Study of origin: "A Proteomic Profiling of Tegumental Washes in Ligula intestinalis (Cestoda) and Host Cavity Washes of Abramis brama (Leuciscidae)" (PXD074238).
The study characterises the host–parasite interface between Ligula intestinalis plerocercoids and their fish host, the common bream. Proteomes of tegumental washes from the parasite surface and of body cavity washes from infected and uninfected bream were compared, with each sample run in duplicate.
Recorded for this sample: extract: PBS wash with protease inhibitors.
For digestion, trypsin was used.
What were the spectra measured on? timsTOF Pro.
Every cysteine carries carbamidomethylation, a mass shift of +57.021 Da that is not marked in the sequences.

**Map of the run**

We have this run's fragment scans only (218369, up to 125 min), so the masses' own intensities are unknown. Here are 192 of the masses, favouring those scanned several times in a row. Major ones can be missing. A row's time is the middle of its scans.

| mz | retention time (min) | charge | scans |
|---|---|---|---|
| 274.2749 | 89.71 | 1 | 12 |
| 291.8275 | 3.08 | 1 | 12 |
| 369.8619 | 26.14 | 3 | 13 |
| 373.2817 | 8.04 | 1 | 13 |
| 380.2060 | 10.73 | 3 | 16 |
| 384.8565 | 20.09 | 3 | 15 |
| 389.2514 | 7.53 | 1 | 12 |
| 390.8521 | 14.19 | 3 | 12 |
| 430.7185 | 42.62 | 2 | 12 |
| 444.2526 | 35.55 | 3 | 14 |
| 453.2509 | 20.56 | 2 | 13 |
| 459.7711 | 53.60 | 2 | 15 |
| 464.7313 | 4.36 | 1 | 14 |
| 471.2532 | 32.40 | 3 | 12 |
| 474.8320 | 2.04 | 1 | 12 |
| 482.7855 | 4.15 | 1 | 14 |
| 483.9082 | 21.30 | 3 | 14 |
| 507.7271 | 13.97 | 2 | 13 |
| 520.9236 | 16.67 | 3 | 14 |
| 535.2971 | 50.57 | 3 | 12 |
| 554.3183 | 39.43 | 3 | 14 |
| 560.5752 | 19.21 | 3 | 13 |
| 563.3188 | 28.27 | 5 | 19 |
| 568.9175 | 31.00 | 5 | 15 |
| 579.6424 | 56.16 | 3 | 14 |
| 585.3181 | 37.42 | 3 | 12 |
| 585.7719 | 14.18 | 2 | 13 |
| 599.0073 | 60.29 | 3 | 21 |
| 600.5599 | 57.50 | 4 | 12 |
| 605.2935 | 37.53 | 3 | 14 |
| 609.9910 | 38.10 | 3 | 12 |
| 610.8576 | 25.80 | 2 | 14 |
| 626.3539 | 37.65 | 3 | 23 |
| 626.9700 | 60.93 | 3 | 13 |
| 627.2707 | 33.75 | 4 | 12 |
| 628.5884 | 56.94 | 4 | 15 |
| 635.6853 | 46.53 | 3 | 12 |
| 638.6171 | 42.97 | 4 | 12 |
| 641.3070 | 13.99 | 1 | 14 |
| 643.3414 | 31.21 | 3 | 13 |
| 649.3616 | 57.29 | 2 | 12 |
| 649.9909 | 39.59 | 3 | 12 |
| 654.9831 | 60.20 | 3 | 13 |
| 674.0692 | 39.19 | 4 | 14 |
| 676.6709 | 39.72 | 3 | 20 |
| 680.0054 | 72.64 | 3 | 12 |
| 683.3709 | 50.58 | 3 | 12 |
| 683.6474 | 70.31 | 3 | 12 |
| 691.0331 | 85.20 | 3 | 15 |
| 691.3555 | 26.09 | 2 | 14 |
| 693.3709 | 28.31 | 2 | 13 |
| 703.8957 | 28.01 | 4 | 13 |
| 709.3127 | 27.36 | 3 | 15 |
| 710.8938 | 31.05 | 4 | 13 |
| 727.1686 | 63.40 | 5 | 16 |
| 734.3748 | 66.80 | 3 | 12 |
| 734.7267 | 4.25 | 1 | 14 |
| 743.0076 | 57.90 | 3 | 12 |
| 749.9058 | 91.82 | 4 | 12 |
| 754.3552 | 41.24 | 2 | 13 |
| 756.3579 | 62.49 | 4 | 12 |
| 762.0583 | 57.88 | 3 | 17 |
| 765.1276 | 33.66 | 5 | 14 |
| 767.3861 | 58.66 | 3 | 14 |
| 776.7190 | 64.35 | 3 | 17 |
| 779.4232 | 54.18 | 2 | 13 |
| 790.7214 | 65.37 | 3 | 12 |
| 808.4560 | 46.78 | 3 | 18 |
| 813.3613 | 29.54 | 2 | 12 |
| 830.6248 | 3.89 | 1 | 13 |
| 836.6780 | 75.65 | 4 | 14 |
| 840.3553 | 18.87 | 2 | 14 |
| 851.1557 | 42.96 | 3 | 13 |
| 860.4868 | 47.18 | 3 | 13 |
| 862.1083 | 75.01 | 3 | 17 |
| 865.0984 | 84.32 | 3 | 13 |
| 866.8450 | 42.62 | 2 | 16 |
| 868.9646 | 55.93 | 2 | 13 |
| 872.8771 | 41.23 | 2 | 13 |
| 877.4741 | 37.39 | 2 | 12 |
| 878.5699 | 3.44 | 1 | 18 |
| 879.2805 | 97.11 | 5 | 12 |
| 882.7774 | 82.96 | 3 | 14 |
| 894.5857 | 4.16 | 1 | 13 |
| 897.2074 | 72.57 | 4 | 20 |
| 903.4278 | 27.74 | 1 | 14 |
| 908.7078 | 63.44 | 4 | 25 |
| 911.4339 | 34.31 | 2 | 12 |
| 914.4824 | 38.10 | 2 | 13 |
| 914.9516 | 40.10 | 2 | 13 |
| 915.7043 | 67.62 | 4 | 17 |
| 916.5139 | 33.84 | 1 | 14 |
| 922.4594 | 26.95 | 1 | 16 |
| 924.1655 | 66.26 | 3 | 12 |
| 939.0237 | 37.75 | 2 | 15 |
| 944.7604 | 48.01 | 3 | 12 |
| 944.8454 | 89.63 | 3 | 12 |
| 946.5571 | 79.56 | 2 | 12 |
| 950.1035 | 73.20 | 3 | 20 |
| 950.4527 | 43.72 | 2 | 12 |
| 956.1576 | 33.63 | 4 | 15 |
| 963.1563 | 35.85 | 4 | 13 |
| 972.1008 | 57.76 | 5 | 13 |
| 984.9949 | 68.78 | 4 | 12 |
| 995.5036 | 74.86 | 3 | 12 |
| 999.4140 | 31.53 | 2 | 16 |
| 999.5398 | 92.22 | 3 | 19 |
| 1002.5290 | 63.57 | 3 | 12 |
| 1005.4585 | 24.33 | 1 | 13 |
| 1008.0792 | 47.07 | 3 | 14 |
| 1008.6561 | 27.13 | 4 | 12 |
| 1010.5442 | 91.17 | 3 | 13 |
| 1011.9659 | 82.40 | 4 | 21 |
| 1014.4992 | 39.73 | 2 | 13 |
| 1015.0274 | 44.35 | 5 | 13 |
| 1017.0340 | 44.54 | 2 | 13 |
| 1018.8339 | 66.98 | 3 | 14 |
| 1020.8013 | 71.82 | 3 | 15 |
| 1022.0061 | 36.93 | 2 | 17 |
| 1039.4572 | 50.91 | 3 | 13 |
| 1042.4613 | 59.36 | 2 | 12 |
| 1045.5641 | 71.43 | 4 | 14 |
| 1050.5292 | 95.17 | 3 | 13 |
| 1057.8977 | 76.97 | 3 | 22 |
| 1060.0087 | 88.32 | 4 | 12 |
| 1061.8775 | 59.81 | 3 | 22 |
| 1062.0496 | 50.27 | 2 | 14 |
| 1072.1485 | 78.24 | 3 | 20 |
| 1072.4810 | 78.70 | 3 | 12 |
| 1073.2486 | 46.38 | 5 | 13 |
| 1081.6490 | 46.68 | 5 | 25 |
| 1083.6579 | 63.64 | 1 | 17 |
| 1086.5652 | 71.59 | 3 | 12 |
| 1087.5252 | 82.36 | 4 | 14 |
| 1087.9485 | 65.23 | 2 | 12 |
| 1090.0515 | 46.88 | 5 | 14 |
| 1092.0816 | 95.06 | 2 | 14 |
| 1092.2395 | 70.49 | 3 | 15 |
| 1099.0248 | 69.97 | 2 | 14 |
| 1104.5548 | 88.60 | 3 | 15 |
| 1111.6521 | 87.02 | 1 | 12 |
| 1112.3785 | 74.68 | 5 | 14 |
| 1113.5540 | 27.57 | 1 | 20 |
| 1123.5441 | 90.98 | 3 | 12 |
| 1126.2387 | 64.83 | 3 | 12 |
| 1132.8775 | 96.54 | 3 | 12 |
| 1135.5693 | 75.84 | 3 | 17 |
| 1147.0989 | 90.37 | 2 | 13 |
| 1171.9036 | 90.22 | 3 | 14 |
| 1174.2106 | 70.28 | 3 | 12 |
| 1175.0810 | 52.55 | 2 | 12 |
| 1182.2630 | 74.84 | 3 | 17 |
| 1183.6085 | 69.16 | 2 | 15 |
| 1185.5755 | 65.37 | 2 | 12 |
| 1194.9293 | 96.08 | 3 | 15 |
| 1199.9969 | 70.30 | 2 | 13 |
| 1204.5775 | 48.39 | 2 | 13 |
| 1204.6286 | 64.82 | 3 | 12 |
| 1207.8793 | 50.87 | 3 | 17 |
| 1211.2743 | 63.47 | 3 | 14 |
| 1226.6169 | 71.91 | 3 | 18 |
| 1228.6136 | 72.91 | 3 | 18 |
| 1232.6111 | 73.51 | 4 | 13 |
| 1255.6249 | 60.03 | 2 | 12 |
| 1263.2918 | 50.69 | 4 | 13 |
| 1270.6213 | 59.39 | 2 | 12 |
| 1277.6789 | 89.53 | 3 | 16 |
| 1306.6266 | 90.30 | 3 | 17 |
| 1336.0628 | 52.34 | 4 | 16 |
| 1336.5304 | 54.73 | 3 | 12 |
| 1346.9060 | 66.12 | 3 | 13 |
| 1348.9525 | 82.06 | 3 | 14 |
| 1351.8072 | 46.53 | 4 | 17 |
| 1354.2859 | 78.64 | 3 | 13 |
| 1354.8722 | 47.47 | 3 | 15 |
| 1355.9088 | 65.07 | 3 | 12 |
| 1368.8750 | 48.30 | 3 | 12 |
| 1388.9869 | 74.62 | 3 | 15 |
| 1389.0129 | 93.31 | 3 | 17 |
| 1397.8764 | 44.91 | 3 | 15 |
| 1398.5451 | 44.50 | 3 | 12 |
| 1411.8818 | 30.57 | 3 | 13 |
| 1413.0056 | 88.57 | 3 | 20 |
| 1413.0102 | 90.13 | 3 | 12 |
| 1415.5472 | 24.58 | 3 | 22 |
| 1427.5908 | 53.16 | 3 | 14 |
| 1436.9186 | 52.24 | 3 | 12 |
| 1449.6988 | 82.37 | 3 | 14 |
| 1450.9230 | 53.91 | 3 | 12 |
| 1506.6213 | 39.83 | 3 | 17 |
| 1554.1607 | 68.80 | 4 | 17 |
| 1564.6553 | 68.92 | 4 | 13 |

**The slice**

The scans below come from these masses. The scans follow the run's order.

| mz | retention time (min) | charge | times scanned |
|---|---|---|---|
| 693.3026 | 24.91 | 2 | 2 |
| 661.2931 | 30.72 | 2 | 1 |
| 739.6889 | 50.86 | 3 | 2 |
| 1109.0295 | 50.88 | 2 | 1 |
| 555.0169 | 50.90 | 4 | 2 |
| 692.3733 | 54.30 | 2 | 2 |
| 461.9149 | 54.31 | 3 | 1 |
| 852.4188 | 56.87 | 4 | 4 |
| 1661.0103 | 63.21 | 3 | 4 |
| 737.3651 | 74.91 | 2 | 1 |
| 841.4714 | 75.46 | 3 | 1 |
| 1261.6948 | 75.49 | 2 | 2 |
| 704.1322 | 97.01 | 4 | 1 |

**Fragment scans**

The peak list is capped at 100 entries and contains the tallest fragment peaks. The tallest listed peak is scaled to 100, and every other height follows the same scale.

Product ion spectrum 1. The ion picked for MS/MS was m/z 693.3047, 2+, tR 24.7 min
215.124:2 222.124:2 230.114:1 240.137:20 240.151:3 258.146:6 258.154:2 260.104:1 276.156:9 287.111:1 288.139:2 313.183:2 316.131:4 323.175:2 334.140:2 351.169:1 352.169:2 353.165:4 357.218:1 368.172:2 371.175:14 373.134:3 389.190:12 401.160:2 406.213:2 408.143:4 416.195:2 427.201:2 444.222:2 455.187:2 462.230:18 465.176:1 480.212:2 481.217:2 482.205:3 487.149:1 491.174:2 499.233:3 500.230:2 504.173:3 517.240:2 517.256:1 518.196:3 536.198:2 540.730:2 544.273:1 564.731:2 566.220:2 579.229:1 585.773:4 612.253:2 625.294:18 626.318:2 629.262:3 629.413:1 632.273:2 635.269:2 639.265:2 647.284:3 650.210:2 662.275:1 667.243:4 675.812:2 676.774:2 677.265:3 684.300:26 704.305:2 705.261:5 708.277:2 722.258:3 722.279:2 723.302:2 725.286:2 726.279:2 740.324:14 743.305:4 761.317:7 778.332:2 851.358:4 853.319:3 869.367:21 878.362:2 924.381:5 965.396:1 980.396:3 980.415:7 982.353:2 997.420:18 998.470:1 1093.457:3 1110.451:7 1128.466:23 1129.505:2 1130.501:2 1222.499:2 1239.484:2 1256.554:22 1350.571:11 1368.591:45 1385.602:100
Plausible peptides:
1. EKMQEDYWEK (confident, 99%)
Ions assigned:
276.156 y2 +EK
462.230 y3 +W
625.294 y4 +Y
740.324 y5 +D
869.367 y6 +E
997.420 y7 +Q
1128.466 y8 +M
564.731 y8^2
1256.554 y9 +K
258.146 b2 +EK
389.190 b3 +M
517.240 b4 +Q
761.317 b6 +ED
924.381 b7 +Y
1110.451 b8 +W
1239.484 b9 +E
444.222 y3-H2O
723.302 y5-NH3
851.358 y6-H2O
980.396 y7-NH3
240.137 b2-H2O
371.175 b3-H2O
499.233 b4-H2O
629.262 b5-NH3
743.305 b6-H2O
684.300 p-H2O^2
1385.602 p
260.104 int. MQ
316.131 int. WE
373.134 int. QED
465.176 int. DYW
504.173 int. MQED
536.198 int. QEDY

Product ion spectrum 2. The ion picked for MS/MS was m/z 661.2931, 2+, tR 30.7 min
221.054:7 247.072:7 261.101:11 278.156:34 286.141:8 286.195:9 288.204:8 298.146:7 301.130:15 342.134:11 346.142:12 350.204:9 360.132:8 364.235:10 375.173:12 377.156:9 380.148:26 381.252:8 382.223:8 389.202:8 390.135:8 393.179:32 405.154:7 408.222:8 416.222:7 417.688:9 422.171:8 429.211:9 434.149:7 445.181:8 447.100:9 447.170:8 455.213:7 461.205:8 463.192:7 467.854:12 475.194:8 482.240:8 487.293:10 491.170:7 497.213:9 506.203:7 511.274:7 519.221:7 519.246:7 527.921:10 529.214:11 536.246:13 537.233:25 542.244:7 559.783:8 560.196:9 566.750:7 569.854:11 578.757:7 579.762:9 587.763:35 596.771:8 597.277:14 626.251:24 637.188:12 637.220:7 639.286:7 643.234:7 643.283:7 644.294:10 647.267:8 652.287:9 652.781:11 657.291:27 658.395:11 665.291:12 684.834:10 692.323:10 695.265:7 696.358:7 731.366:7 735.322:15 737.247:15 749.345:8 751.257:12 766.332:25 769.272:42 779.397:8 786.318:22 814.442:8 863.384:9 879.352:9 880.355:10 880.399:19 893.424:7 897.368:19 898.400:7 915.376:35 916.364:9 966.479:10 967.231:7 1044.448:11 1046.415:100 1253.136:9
Plausible peptides:
1. FKMEQ[Deamidated]TYDMK (fairly confident, 95%)
Ions assigned:
278.156 y2 +MK
393.179 y3 +D
657.291 y5 +TY
915.376 y7 +EQ[Deamidated]
1046.415 y8 +M
587.763 y9^2 +K
536.246 b4
665.291 b5 +Q[Deamidated]
766.332 b6 +T
1044.448 b8 +YD
375.173 y3-H2O
639.286 y5-H2O
897.368 y7-H2O
578.757 y9-H2O^2
389.202 b3-H2O
519.221 b4-NH3
652.287 p-H2O^2
652.781 p-NH3^2
380.148 int. TYD
390.135 int. MEQ[Deamidated]

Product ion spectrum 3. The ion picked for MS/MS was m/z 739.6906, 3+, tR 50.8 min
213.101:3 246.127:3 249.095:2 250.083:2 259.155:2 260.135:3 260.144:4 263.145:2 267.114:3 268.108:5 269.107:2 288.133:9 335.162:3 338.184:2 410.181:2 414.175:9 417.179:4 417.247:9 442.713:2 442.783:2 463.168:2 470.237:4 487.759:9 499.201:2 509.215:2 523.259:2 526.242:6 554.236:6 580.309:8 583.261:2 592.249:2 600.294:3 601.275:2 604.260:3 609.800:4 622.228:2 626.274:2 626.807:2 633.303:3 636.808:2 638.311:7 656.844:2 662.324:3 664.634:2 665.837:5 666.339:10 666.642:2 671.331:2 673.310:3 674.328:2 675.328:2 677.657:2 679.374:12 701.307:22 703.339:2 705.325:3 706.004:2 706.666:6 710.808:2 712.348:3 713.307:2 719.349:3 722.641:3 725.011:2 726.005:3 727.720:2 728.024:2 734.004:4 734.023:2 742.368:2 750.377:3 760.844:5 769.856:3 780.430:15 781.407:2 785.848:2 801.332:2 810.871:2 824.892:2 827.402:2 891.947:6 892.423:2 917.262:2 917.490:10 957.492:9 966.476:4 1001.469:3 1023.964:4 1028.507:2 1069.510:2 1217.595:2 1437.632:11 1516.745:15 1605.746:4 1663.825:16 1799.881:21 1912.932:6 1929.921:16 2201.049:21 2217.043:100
Plausible peptides:
1. TWEHFWLNEGHTVYIER (leaning, 75%)
2. TWEHFWLNEGHTVYLER (doubtful, 20%)
These differ only by I and L, which have the same mass.
Ions assigned (first sequence):
417.247 y3 +IER
580.309 y4 +Y
679.374 y5 +V
780.430 y6 +T
917.490 y7 +H
487.759 y8^2 +G
1217.595 y10 +NE
665.837 y11^2 +L
1516.745 y12 +W
1663.825 y13 +F
1929.921 y15 +EH
706.004 y16^3 +W
288.133 b2 +TW
417.179 b3 +E
554.236 b4 +H
701.307 b5 +F
1437.632 b11
769.856 b12^2 +T
957.492 y8-NH3
600.294 y10-H2O^2
656.844 y11-H2O^2
750.377 y12-NH3^2
891.947 y14-H2O^2
892.423 y14-NH3^2
1912.932 y15-NH3
710.808 b11-NH3^2
760.844 b12-H2O^2
810.871 b13-NH3^2
260.135 a2
526.242 a4
673.310 a5
734.004 p-NH3^3
2217.043 p
338.184 int. HTV
414.175 int. EHF

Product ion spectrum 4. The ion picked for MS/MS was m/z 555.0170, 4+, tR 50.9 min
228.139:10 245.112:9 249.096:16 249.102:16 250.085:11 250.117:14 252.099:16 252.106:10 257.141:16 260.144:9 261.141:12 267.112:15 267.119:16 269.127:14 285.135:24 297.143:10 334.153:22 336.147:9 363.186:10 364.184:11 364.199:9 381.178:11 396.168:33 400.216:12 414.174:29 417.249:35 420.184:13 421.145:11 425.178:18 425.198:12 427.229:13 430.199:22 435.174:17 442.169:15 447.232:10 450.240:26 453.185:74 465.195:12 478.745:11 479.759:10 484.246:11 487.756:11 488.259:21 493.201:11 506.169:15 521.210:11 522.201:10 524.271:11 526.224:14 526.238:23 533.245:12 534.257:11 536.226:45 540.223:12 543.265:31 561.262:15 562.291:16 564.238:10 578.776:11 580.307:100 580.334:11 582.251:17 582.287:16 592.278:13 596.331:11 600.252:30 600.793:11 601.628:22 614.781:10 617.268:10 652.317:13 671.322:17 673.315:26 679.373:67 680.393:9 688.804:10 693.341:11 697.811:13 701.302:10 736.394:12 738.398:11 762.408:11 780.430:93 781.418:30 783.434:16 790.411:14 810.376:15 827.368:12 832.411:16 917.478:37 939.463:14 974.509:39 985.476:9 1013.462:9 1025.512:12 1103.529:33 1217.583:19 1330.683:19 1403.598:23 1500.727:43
Plausible peptides:
1. TWEHFWLNEGHTVYIER (leaning, 75%)
2. TWEHFWLNEGHTVYLER (doubtful, 20%)
These differ only by I and L, which have the same mass.
Ions assigned (first sequence):
417.249 y3 +IER
580.307 y4 +Y
679.373 y5 +V
780.430 y6 +T
917.478 y7 +H
974.509 y8 +G
487.756 y8^2
1103.529 y9 +E
1217.583 y10 +N
1330.683 y11 +L
832.411 y13^2 +FW
701.302 b5
400.216 y3-NH3
562.291 y4-H2O
762.408 y6-H2O
450.240 y7-H2O^2
478.745 y8-H2O^2
543.265 y9-H2O^2
600.793 y10-NH3^2
536.226 b4-H2O
810.376 b13-H2O^2
1013.462 b16-NH3^2
260.144 a2
364.184 int. TVY
396.168 int. EHF-H2O
414.174 int. EHF
425.178 int. EGHT
435.174 int. WEH-H2O
453.185 int. WEH
600.252 int. WEHF

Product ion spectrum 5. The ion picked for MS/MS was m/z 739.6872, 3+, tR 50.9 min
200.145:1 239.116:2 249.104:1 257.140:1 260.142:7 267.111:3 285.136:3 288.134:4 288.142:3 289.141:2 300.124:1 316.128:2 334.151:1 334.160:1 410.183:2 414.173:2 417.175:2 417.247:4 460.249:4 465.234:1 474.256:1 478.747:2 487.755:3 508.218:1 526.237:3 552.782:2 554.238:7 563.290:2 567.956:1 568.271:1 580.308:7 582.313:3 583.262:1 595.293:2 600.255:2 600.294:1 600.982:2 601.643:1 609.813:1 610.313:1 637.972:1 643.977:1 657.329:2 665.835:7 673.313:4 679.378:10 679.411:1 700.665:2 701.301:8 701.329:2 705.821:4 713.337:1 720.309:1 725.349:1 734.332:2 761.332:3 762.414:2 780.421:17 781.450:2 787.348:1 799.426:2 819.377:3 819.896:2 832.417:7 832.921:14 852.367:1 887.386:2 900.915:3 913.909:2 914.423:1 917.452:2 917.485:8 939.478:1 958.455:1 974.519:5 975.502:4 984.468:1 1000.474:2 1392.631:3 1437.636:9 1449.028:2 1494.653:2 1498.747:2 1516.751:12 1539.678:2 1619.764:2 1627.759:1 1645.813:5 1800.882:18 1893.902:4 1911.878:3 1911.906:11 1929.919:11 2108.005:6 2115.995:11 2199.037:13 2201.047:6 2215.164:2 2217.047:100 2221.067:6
Plausible peptides:
1. TWEHFWLNEGHTVYIER (leaning, 75%)
2. TWEHFWLNEGHTVYLER (doubtful, 20%)
These differ only by I and L, which have the same mass.
Ions assigned (first sequence):
417.247 y3 +IER
580.308 y4 +Y
679.378 y5 +V
780.421 y6 +T
917.485 y7 +H
974.519 y8 +G
487.755 y8^2
665.835 y11^2 +LNE
1516.751 y12 +W
832.417 y13^2 +F
1800.882 y14 +H
1929.919 y15 +E
643.977 y15^3
2115.995 y16 +W
288.134 b2 +TW
417.175 b3 +E
554.238 b4 +H
701.301 b5 +F
887.386 b6 +W
1000.474 b7 +L
1437.636 b11
819.377 b13^2 +TV
900.915 b14^2 +Y
563.290 y4-NH3
762.414 y6-H2O
478.747 y8-H2O^2
600.294 y10-H2O^2
657.329 y11-NH3^2
1498.747 y12-H2O
1645.813 y13-H2O
1911.906 y15-H2O
761.332 b12-NH3^2
1619.764 b13-H2O
260.142 a2
526.237 a4
673.313 a5
2217.047 p
239.116 int. HT
257.140 int. HF-CO
267.111 int. EH
285.136 int. HF
316.128 int. WE
600.255 int. WEHF

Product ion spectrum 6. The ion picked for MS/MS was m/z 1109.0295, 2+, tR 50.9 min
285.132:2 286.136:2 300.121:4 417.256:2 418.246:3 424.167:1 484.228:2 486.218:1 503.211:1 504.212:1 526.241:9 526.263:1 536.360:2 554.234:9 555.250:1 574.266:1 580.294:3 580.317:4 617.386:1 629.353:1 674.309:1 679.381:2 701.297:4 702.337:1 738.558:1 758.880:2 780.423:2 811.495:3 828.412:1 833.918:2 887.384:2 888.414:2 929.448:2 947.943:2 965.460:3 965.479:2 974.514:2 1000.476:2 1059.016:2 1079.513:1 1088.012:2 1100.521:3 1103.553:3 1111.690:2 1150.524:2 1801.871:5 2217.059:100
Plausible peptides:
1. TWEHFWLNEGHTVYIER (leaning, 75%)
2. TWEHFWLNEGHTVYLER (doubtful, 20%)
These differ only by I and L, which have the same mass.
Ions assigned (first sequence):
580.317 y4
679.381 y5 +V
780.423 y6 +T
974.514 y8 +GH
1103.553 y9 +E
758.880 y12^2 +WLN
965.460 y15^2 +EHF
554.234 b4
701.297 b5 +F
887.384 b6 +W
1000.476 b7 +L
526.241 a4
1100.521 p-NH3^2
2217.059 p

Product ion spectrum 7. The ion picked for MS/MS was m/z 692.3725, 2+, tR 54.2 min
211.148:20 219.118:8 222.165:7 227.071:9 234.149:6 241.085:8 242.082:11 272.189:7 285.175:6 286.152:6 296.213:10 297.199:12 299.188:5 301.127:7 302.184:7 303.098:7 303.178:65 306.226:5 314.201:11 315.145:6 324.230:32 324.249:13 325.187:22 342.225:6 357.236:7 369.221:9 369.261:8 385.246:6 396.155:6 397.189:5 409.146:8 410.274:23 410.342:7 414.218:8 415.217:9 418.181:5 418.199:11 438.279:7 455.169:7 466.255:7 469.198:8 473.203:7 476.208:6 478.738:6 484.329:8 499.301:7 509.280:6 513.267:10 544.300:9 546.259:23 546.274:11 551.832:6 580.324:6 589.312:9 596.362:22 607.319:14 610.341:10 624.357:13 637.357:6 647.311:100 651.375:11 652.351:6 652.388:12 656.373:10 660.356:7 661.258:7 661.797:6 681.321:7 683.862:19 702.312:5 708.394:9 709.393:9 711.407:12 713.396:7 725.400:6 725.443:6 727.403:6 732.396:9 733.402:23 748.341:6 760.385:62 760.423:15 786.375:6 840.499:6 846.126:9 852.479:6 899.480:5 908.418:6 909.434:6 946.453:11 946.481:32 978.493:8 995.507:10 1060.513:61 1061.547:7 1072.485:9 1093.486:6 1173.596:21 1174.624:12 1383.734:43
Plausible peptides:
1. PILNWLTQDQR (confident, 99%)
Ions assigned:
303.178 y2 +QR
418.199 y3 +D
546.259 y4 +Q
647.311 y5 +T
760.385 y6 +L
946.481 y7 +W
1060.513 y8 +N
1173.596 y9 +L
211.148 b2 +PI
324.230 b3 +L
438.279 b4 +N
624.357 b5 +W
286.152 y2-NH3
607.319 b5-NH3
410.274 a4
683.862 p-NH3^2
1383.734 p

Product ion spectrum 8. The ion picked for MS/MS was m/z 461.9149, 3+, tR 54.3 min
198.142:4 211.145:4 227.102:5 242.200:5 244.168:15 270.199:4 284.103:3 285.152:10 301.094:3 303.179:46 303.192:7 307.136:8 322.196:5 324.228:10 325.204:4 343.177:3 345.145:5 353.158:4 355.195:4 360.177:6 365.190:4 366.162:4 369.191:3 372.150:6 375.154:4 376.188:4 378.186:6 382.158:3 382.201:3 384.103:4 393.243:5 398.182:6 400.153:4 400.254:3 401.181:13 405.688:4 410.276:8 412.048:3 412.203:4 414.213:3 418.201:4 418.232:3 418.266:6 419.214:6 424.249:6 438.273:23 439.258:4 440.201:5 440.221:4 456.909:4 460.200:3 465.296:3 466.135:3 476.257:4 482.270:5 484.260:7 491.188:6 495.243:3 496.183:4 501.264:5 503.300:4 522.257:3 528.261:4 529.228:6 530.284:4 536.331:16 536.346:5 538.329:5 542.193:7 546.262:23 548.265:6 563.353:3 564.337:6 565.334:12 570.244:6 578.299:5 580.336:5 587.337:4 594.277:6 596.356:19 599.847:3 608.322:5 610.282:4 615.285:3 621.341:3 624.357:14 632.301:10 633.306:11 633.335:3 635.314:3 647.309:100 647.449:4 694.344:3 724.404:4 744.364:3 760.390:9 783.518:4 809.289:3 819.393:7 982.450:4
The same neutral mass as scan 7, in a different charge state and at about the same time. Recurring here: scan 7's b3, b4, b5, y2, y3, y4, y5 and y6.
Plausible peptides:
1. PILNWLTQDQR (confident, 99%)
Ions assigned:
303.179 y2 +QR
418.201 y3 +D
546.262 y4 +Q
647.309 y5 +T
760.390 y6 +L
211.145 b2 +PI
324.228 b3 +L
438.273 b4 +N
624.357 b5 +W
401.181 y3-NH3
528.261 y4-H2O
529.228 y4-NH3
522.257 y8-NH3^2
578.299 y9-H2O^2
410.276 a4
596.356 a5
372.150 int. QDQ
414.213 int. LNW

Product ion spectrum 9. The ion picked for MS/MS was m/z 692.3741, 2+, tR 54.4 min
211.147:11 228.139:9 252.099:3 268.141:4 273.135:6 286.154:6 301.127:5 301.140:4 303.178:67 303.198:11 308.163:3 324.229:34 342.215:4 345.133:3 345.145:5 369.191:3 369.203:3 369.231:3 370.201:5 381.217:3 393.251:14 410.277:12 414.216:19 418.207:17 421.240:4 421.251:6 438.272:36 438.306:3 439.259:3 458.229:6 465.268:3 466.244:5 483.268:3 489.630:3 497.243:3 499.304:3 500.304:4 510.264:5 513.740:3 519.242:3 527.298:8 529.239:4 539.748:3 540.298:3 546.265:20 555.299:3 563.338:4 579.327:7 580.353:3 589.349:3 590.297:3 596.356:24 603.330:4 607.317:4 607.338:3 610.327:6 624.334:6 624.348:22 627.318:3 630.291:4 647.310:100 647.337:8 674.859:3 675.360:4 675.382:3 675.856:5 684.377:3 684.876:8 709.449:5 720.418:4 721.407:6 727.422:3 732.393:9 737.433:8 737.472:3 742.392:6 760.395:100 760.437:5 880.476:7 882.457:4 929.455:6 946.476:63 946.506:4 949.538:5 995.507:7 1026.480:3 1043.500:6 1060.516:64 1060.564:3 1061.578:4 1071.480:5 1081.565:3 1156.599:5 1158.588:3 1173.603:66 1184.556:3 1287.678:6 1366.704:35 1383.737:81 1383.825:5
Same precursor as scan 7 and at about the same time. The peaks in common include that scan's y2, y3, y4, y5, y6, y7, y8 and y9.
Plausible peptides:
1. PILNWLTQDQR (confident, 99%)
Ions assigned:
303.178 y2 +QR
418.207 y3 +D
546.265 y4 +Q
647.310 y5 +T
760.395 y6 +L
946.476 y7 +W
1060.516 y8 +N
1173.603 y9 +L
211.147 b2 +PI
324.229 b3 +L
438.272 b4 +N
624.348 b5 +W
737.433 b6 +L
1081.565 b9 +TQD
286.154 y2-NH3
529.239 y4-NH3
630.291 y5-NH3
742.392 y6-H2O
929.455 y7-NH3
1043.500 y8-NH3
421.240 b4-NH3
607.317 b5-NH3
720.418 b6-NH3
410.277 a4
596.356 a5
1383.737 p
273.135 int. NW-CO
301.127 int. NW
414.216 int. LNW
527.298 int. ILNW

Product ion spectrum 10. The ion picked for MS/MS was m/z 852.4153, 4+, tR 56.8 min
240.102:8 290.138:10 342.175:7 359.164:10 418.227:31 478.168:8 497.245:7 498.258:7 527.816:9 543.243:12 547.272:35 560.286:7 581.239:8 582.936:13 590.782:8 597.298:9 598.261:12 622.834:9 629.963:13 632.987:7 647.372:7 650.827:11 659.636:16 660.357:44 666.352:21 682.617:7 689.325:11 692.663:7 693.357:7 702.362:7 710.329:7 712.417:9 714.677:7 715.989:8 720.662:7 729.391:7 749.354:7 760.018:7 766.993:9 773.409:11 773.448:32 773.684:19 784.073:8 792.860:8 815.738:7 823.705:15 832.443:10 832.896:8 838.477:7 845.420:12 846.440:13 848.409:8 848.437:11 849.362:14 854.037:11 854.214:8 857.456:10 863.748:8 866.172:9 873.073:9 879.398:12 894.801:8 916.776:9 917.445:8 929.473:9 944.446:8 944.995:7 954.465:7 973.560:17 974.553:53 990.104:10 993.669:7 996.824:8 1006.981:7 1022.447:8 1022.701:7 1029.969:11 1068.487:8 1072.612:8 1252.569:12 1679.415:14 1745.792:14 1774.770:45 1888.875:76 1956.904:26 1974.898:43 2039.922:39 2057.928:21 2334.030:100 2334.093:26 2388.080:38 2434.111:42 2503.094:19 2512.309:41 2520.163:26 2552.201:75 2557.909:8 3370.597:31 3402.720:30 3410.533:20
Plausible peptides: none found

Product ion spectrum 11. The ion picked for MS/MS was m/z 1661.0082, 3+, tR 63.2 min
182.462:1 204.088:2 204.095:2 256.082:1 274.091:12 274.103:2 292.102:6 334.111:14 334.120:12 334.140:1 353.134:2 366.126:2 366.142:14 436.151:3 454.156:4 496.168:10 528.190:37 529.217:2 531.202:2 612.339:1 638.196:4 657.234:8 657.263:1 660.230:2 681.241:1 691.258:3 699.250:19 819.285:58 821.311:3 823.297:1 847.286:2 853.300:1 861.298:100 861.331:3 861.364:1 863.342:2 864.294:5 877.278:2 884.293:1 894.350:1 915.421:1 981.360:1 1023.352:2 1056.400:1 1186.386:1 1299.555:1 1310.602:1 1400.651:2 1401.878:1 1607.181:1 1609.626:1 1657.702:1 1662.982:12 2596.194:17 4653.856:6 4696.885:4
Plausible peptides: no confident match

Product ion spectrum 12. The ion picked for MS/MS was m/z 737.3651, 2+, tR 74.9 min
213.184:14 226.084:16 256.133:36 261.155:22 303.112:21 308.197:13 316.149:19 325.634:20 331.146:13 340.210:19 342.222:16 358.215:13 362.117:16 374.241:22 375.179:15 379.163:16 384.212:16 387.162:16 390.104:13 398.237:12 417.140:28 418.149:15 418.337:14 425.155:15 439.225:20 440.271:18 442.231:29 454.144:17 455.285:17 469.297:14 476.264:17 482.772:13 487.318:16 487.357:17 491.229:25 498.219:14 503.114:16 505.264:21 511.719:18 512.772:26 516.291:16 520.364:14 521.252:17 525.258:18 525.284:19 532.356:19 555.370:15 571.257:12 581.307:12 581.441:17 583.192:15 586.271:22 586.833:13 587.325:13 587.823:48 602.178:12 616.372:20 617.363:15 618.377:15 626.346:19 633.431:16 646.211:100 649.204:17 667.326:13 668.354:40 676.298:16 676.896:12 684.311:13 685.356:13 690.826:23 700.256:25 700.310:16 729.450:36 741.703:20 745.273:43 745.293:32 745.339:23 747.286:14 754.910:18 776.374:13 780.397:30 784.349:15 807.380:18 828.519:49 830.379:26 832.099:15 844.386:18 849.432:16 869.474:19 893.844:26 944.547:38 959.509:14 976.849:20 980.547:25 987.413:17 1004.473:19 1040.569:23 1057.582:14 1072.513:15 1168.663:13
Plausible peptides:
1. [Formyl]-DICNDVLELLNK (fairly confident, 90%)
Ions assigned:
261.155 y2 +NK
374.241 y3 +L
487.318 y4 +L
616.372 y5 +E
729.450 y6 +L
828.519 y7 +V
1057.582 y9 +ND
417.140 b3 +[Formyl]-DIC
646.211 b5 +ND
745.273 b6 +V
987.413 b8 +LE
1040.569 y9-NH3

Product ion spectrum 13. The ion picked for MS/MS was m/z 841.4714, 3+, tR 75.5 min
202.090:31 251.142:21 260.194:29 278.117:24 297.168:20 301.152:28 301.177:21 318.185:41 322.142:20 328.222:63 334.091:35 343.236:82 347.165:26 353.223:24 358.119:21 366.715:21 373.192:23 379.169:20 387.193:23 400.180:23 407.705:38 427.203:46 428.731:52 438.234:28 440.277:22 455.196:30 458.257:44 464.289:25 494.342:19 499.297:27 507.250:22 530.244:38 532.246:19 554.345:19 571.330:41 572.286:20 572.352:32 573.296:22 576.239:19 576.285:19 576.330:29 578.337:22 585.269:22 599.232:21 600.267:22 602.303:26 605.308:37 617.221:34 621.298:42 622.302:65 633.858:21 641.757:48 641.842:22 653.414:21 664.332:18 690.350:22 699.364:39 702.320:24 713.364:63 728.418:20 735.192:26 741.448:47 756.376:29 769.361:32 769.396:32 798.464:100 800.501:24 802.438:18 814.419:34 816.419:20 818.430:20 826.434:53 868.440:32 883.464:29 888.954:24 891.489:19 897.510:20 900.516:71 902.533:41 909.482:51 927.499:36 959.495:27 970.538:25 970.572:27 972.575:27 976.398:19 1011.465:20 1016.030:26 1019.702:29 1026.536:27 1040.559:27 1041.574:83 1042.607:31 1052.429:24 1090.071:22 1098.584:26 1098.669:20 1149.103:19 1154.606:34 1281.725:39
Plausible peptides:
1. LLNPGSCLALLEAQAATGGIIDPVK picked at isotope +1 (tentative, 45%)
2. LLN[Deamidated]PGSCLALLEAQAATGGIIDPVK (doubtful, 5%)
The 1 Da shift has two readings: isotope or deamidation.
Ions assigned (first sequence):
343.236 y3 +PVK
458.257 y4 +D
741.448 y7 +GII
798.464 y8 +G
970.572 y10 +AT
1041.574 y11 +A
970.538 y19^2
576.330 y12-H2O^2

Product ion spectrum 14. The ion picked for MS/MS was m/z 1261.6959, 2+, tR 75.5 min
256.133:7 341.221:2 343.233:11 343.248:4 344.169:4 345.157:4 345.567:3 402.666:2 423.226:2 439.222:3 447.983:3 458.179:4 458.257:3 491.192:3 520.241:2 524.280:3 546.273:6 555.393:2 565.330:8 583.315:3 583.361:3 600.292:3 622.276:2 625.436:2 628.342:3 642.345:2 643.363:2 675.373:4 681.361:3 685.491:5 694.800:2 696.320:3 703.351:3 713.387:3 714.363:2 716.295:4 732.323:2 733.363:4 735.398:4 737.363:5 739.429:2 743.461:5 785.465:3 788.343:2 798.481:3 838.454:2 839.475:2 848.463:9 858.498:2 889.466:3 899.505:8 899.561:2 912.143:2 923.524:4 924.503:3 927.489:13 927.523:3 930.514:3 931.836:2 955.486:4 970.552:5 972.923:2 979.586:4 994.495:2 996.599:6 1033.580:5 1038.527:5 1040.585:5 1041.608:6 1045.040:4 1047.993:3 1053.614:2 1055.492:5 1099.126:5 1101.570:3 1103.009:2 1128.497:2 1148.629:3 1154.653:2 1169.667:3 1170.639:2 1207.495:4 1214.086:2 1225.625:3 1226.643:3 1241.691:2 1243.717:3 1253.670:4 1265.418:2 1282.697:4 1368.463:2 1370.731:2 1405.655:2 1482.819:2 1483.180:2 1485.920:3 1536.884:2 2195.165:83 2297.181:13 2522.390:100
Plausible peptides:
1. LLNPGSCLALLEAQAATGGIIDPVK picked at isotope +1 (tentative, 60%)
2. LLNPGSCLALLEAQ[Deamidated]AATGGIIDPVK (doubtful, 10%)
The 1 Da shift has two readings: isotope or deamidation.
Ions assigned (first sequence):
343.233 y3 +PVK
458.257 y4 +D
798.481 y8
899.505 y9 +T
970.552 y10 +A
1041.608 y11 +A
1169.667 y12 +Q
1482.819 y15 +LEA
341.221 b3 +LLN

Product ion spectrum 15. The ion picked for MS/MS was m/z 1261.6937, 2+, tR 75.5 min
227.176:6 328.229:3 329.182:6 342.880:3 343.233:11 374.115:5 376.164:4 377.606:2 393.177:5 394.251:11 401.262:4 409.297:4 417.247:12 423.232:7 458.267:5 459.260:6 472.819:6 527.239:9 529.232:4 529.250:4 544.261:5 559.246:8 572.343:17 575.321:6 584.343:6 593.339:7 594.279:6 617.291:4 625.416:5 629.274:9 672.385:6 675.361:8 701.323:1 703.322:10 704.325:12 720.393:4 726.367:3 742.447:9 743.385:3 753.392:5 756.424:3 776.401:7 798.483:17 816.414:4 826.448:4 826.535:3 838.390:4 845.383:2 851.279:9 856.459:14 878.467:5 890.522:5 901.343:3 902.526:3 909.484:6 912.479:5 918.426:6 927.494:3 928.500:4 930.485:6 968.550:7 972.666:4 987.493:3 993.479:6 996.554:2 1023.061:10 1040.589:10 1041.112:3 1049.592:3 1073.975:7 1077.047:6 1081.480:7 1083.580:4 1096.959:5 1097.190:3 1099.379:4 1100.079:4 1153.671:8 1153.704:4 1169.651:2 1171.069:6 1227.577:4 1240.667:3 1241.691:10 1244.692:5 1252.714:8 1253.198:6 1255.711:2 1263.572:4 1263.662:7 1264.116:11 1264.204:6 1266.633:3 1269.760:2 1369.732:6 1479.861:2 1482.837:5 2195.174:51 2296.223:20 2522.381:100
Plausible peptides:
1. LLNPGSCLALLEAQAATGGIIDPVK picked at isotope +1 (tentative, 50%)
2. LLN[Deamidated]PGSCLALLEAQAATGGIIDPVK (doubtful, 10%)
The 1 Da shift has two readings: isotope or deamidation.
Ions assigned (first sequence):
343.233 y3 +PVK
458.267 y4 +D
798.483 y8
1169.651 y12
1240.667 y13 +A
1369.732 y14 +E
1482.837 y15 +L
890.522 y18^2 +LAL
227.176 b2 +LL
1263.662 b12-H2O

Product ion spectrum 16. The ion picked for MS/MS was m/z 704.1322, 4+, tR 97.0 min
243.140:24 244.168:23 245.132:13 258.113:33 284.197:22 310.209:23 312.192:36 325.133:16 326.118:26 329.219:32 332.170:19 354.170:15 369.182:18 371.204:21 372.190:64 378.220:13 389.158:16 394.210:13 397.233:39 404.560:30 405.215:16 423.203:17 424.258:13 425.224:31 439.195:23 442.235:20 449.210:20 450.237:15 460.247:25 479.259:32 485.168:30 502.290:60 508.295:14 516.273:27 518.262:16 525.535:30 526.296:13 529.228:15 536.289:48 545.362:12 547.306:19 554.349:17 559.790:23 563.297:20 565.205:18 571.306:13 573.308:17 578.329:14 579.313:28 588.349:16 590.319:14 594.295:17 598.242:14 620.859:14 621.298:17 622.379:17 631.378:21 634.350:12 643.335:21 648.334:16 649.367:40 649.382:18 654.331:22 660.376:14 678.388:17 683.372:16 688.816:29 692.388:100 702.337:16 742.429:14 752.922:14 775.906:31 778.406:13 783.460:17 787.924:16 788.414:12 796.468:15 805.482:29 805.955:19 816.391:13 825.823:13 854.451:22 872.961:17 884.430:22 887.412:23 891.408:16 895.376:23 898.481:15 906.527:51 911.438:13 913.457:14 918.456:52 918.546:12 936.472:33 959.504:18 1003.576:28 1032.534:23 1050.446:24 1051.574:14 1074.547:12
Plausible peptides: unassigned

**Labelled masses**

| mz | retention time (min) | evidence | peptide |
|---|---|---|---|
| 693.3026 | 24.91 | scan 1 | EKMQEDYWEK |
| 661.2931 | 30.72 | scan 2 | FKMEQ[Deamidated]TYDMK |
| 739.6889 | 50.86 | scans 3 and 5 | TWEHFWLNEGHTVYIER (I or L uncertain) |
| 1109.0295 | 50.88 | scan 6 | TWEHFWLNEGHTVYIER (I or L uncertain) |
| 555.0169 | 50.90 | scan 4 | TWEHFWLNEGHTVYIER (I or L uncertain) |
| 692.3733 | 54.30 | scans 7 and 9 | PILNWLTQDQR |
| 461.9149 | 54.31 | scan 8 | PILNWLTQDQR |
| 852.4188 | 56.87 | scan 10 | unknown |
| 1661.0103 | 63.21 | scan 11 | unknown |
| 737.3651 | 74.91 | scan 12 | [Formyl]-DICNDVLELLNK |
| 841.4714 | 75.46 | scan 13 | LLNPGSCLALLEAQAATGGIIDPVK picked at isotope +1 (only a guess) |
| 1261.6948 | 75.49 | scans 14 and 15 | LLNPGSCLALLEAQAATGGIIDPVK picked at isotope +1 (uncertain) |
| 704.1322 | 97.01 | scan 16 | unknown |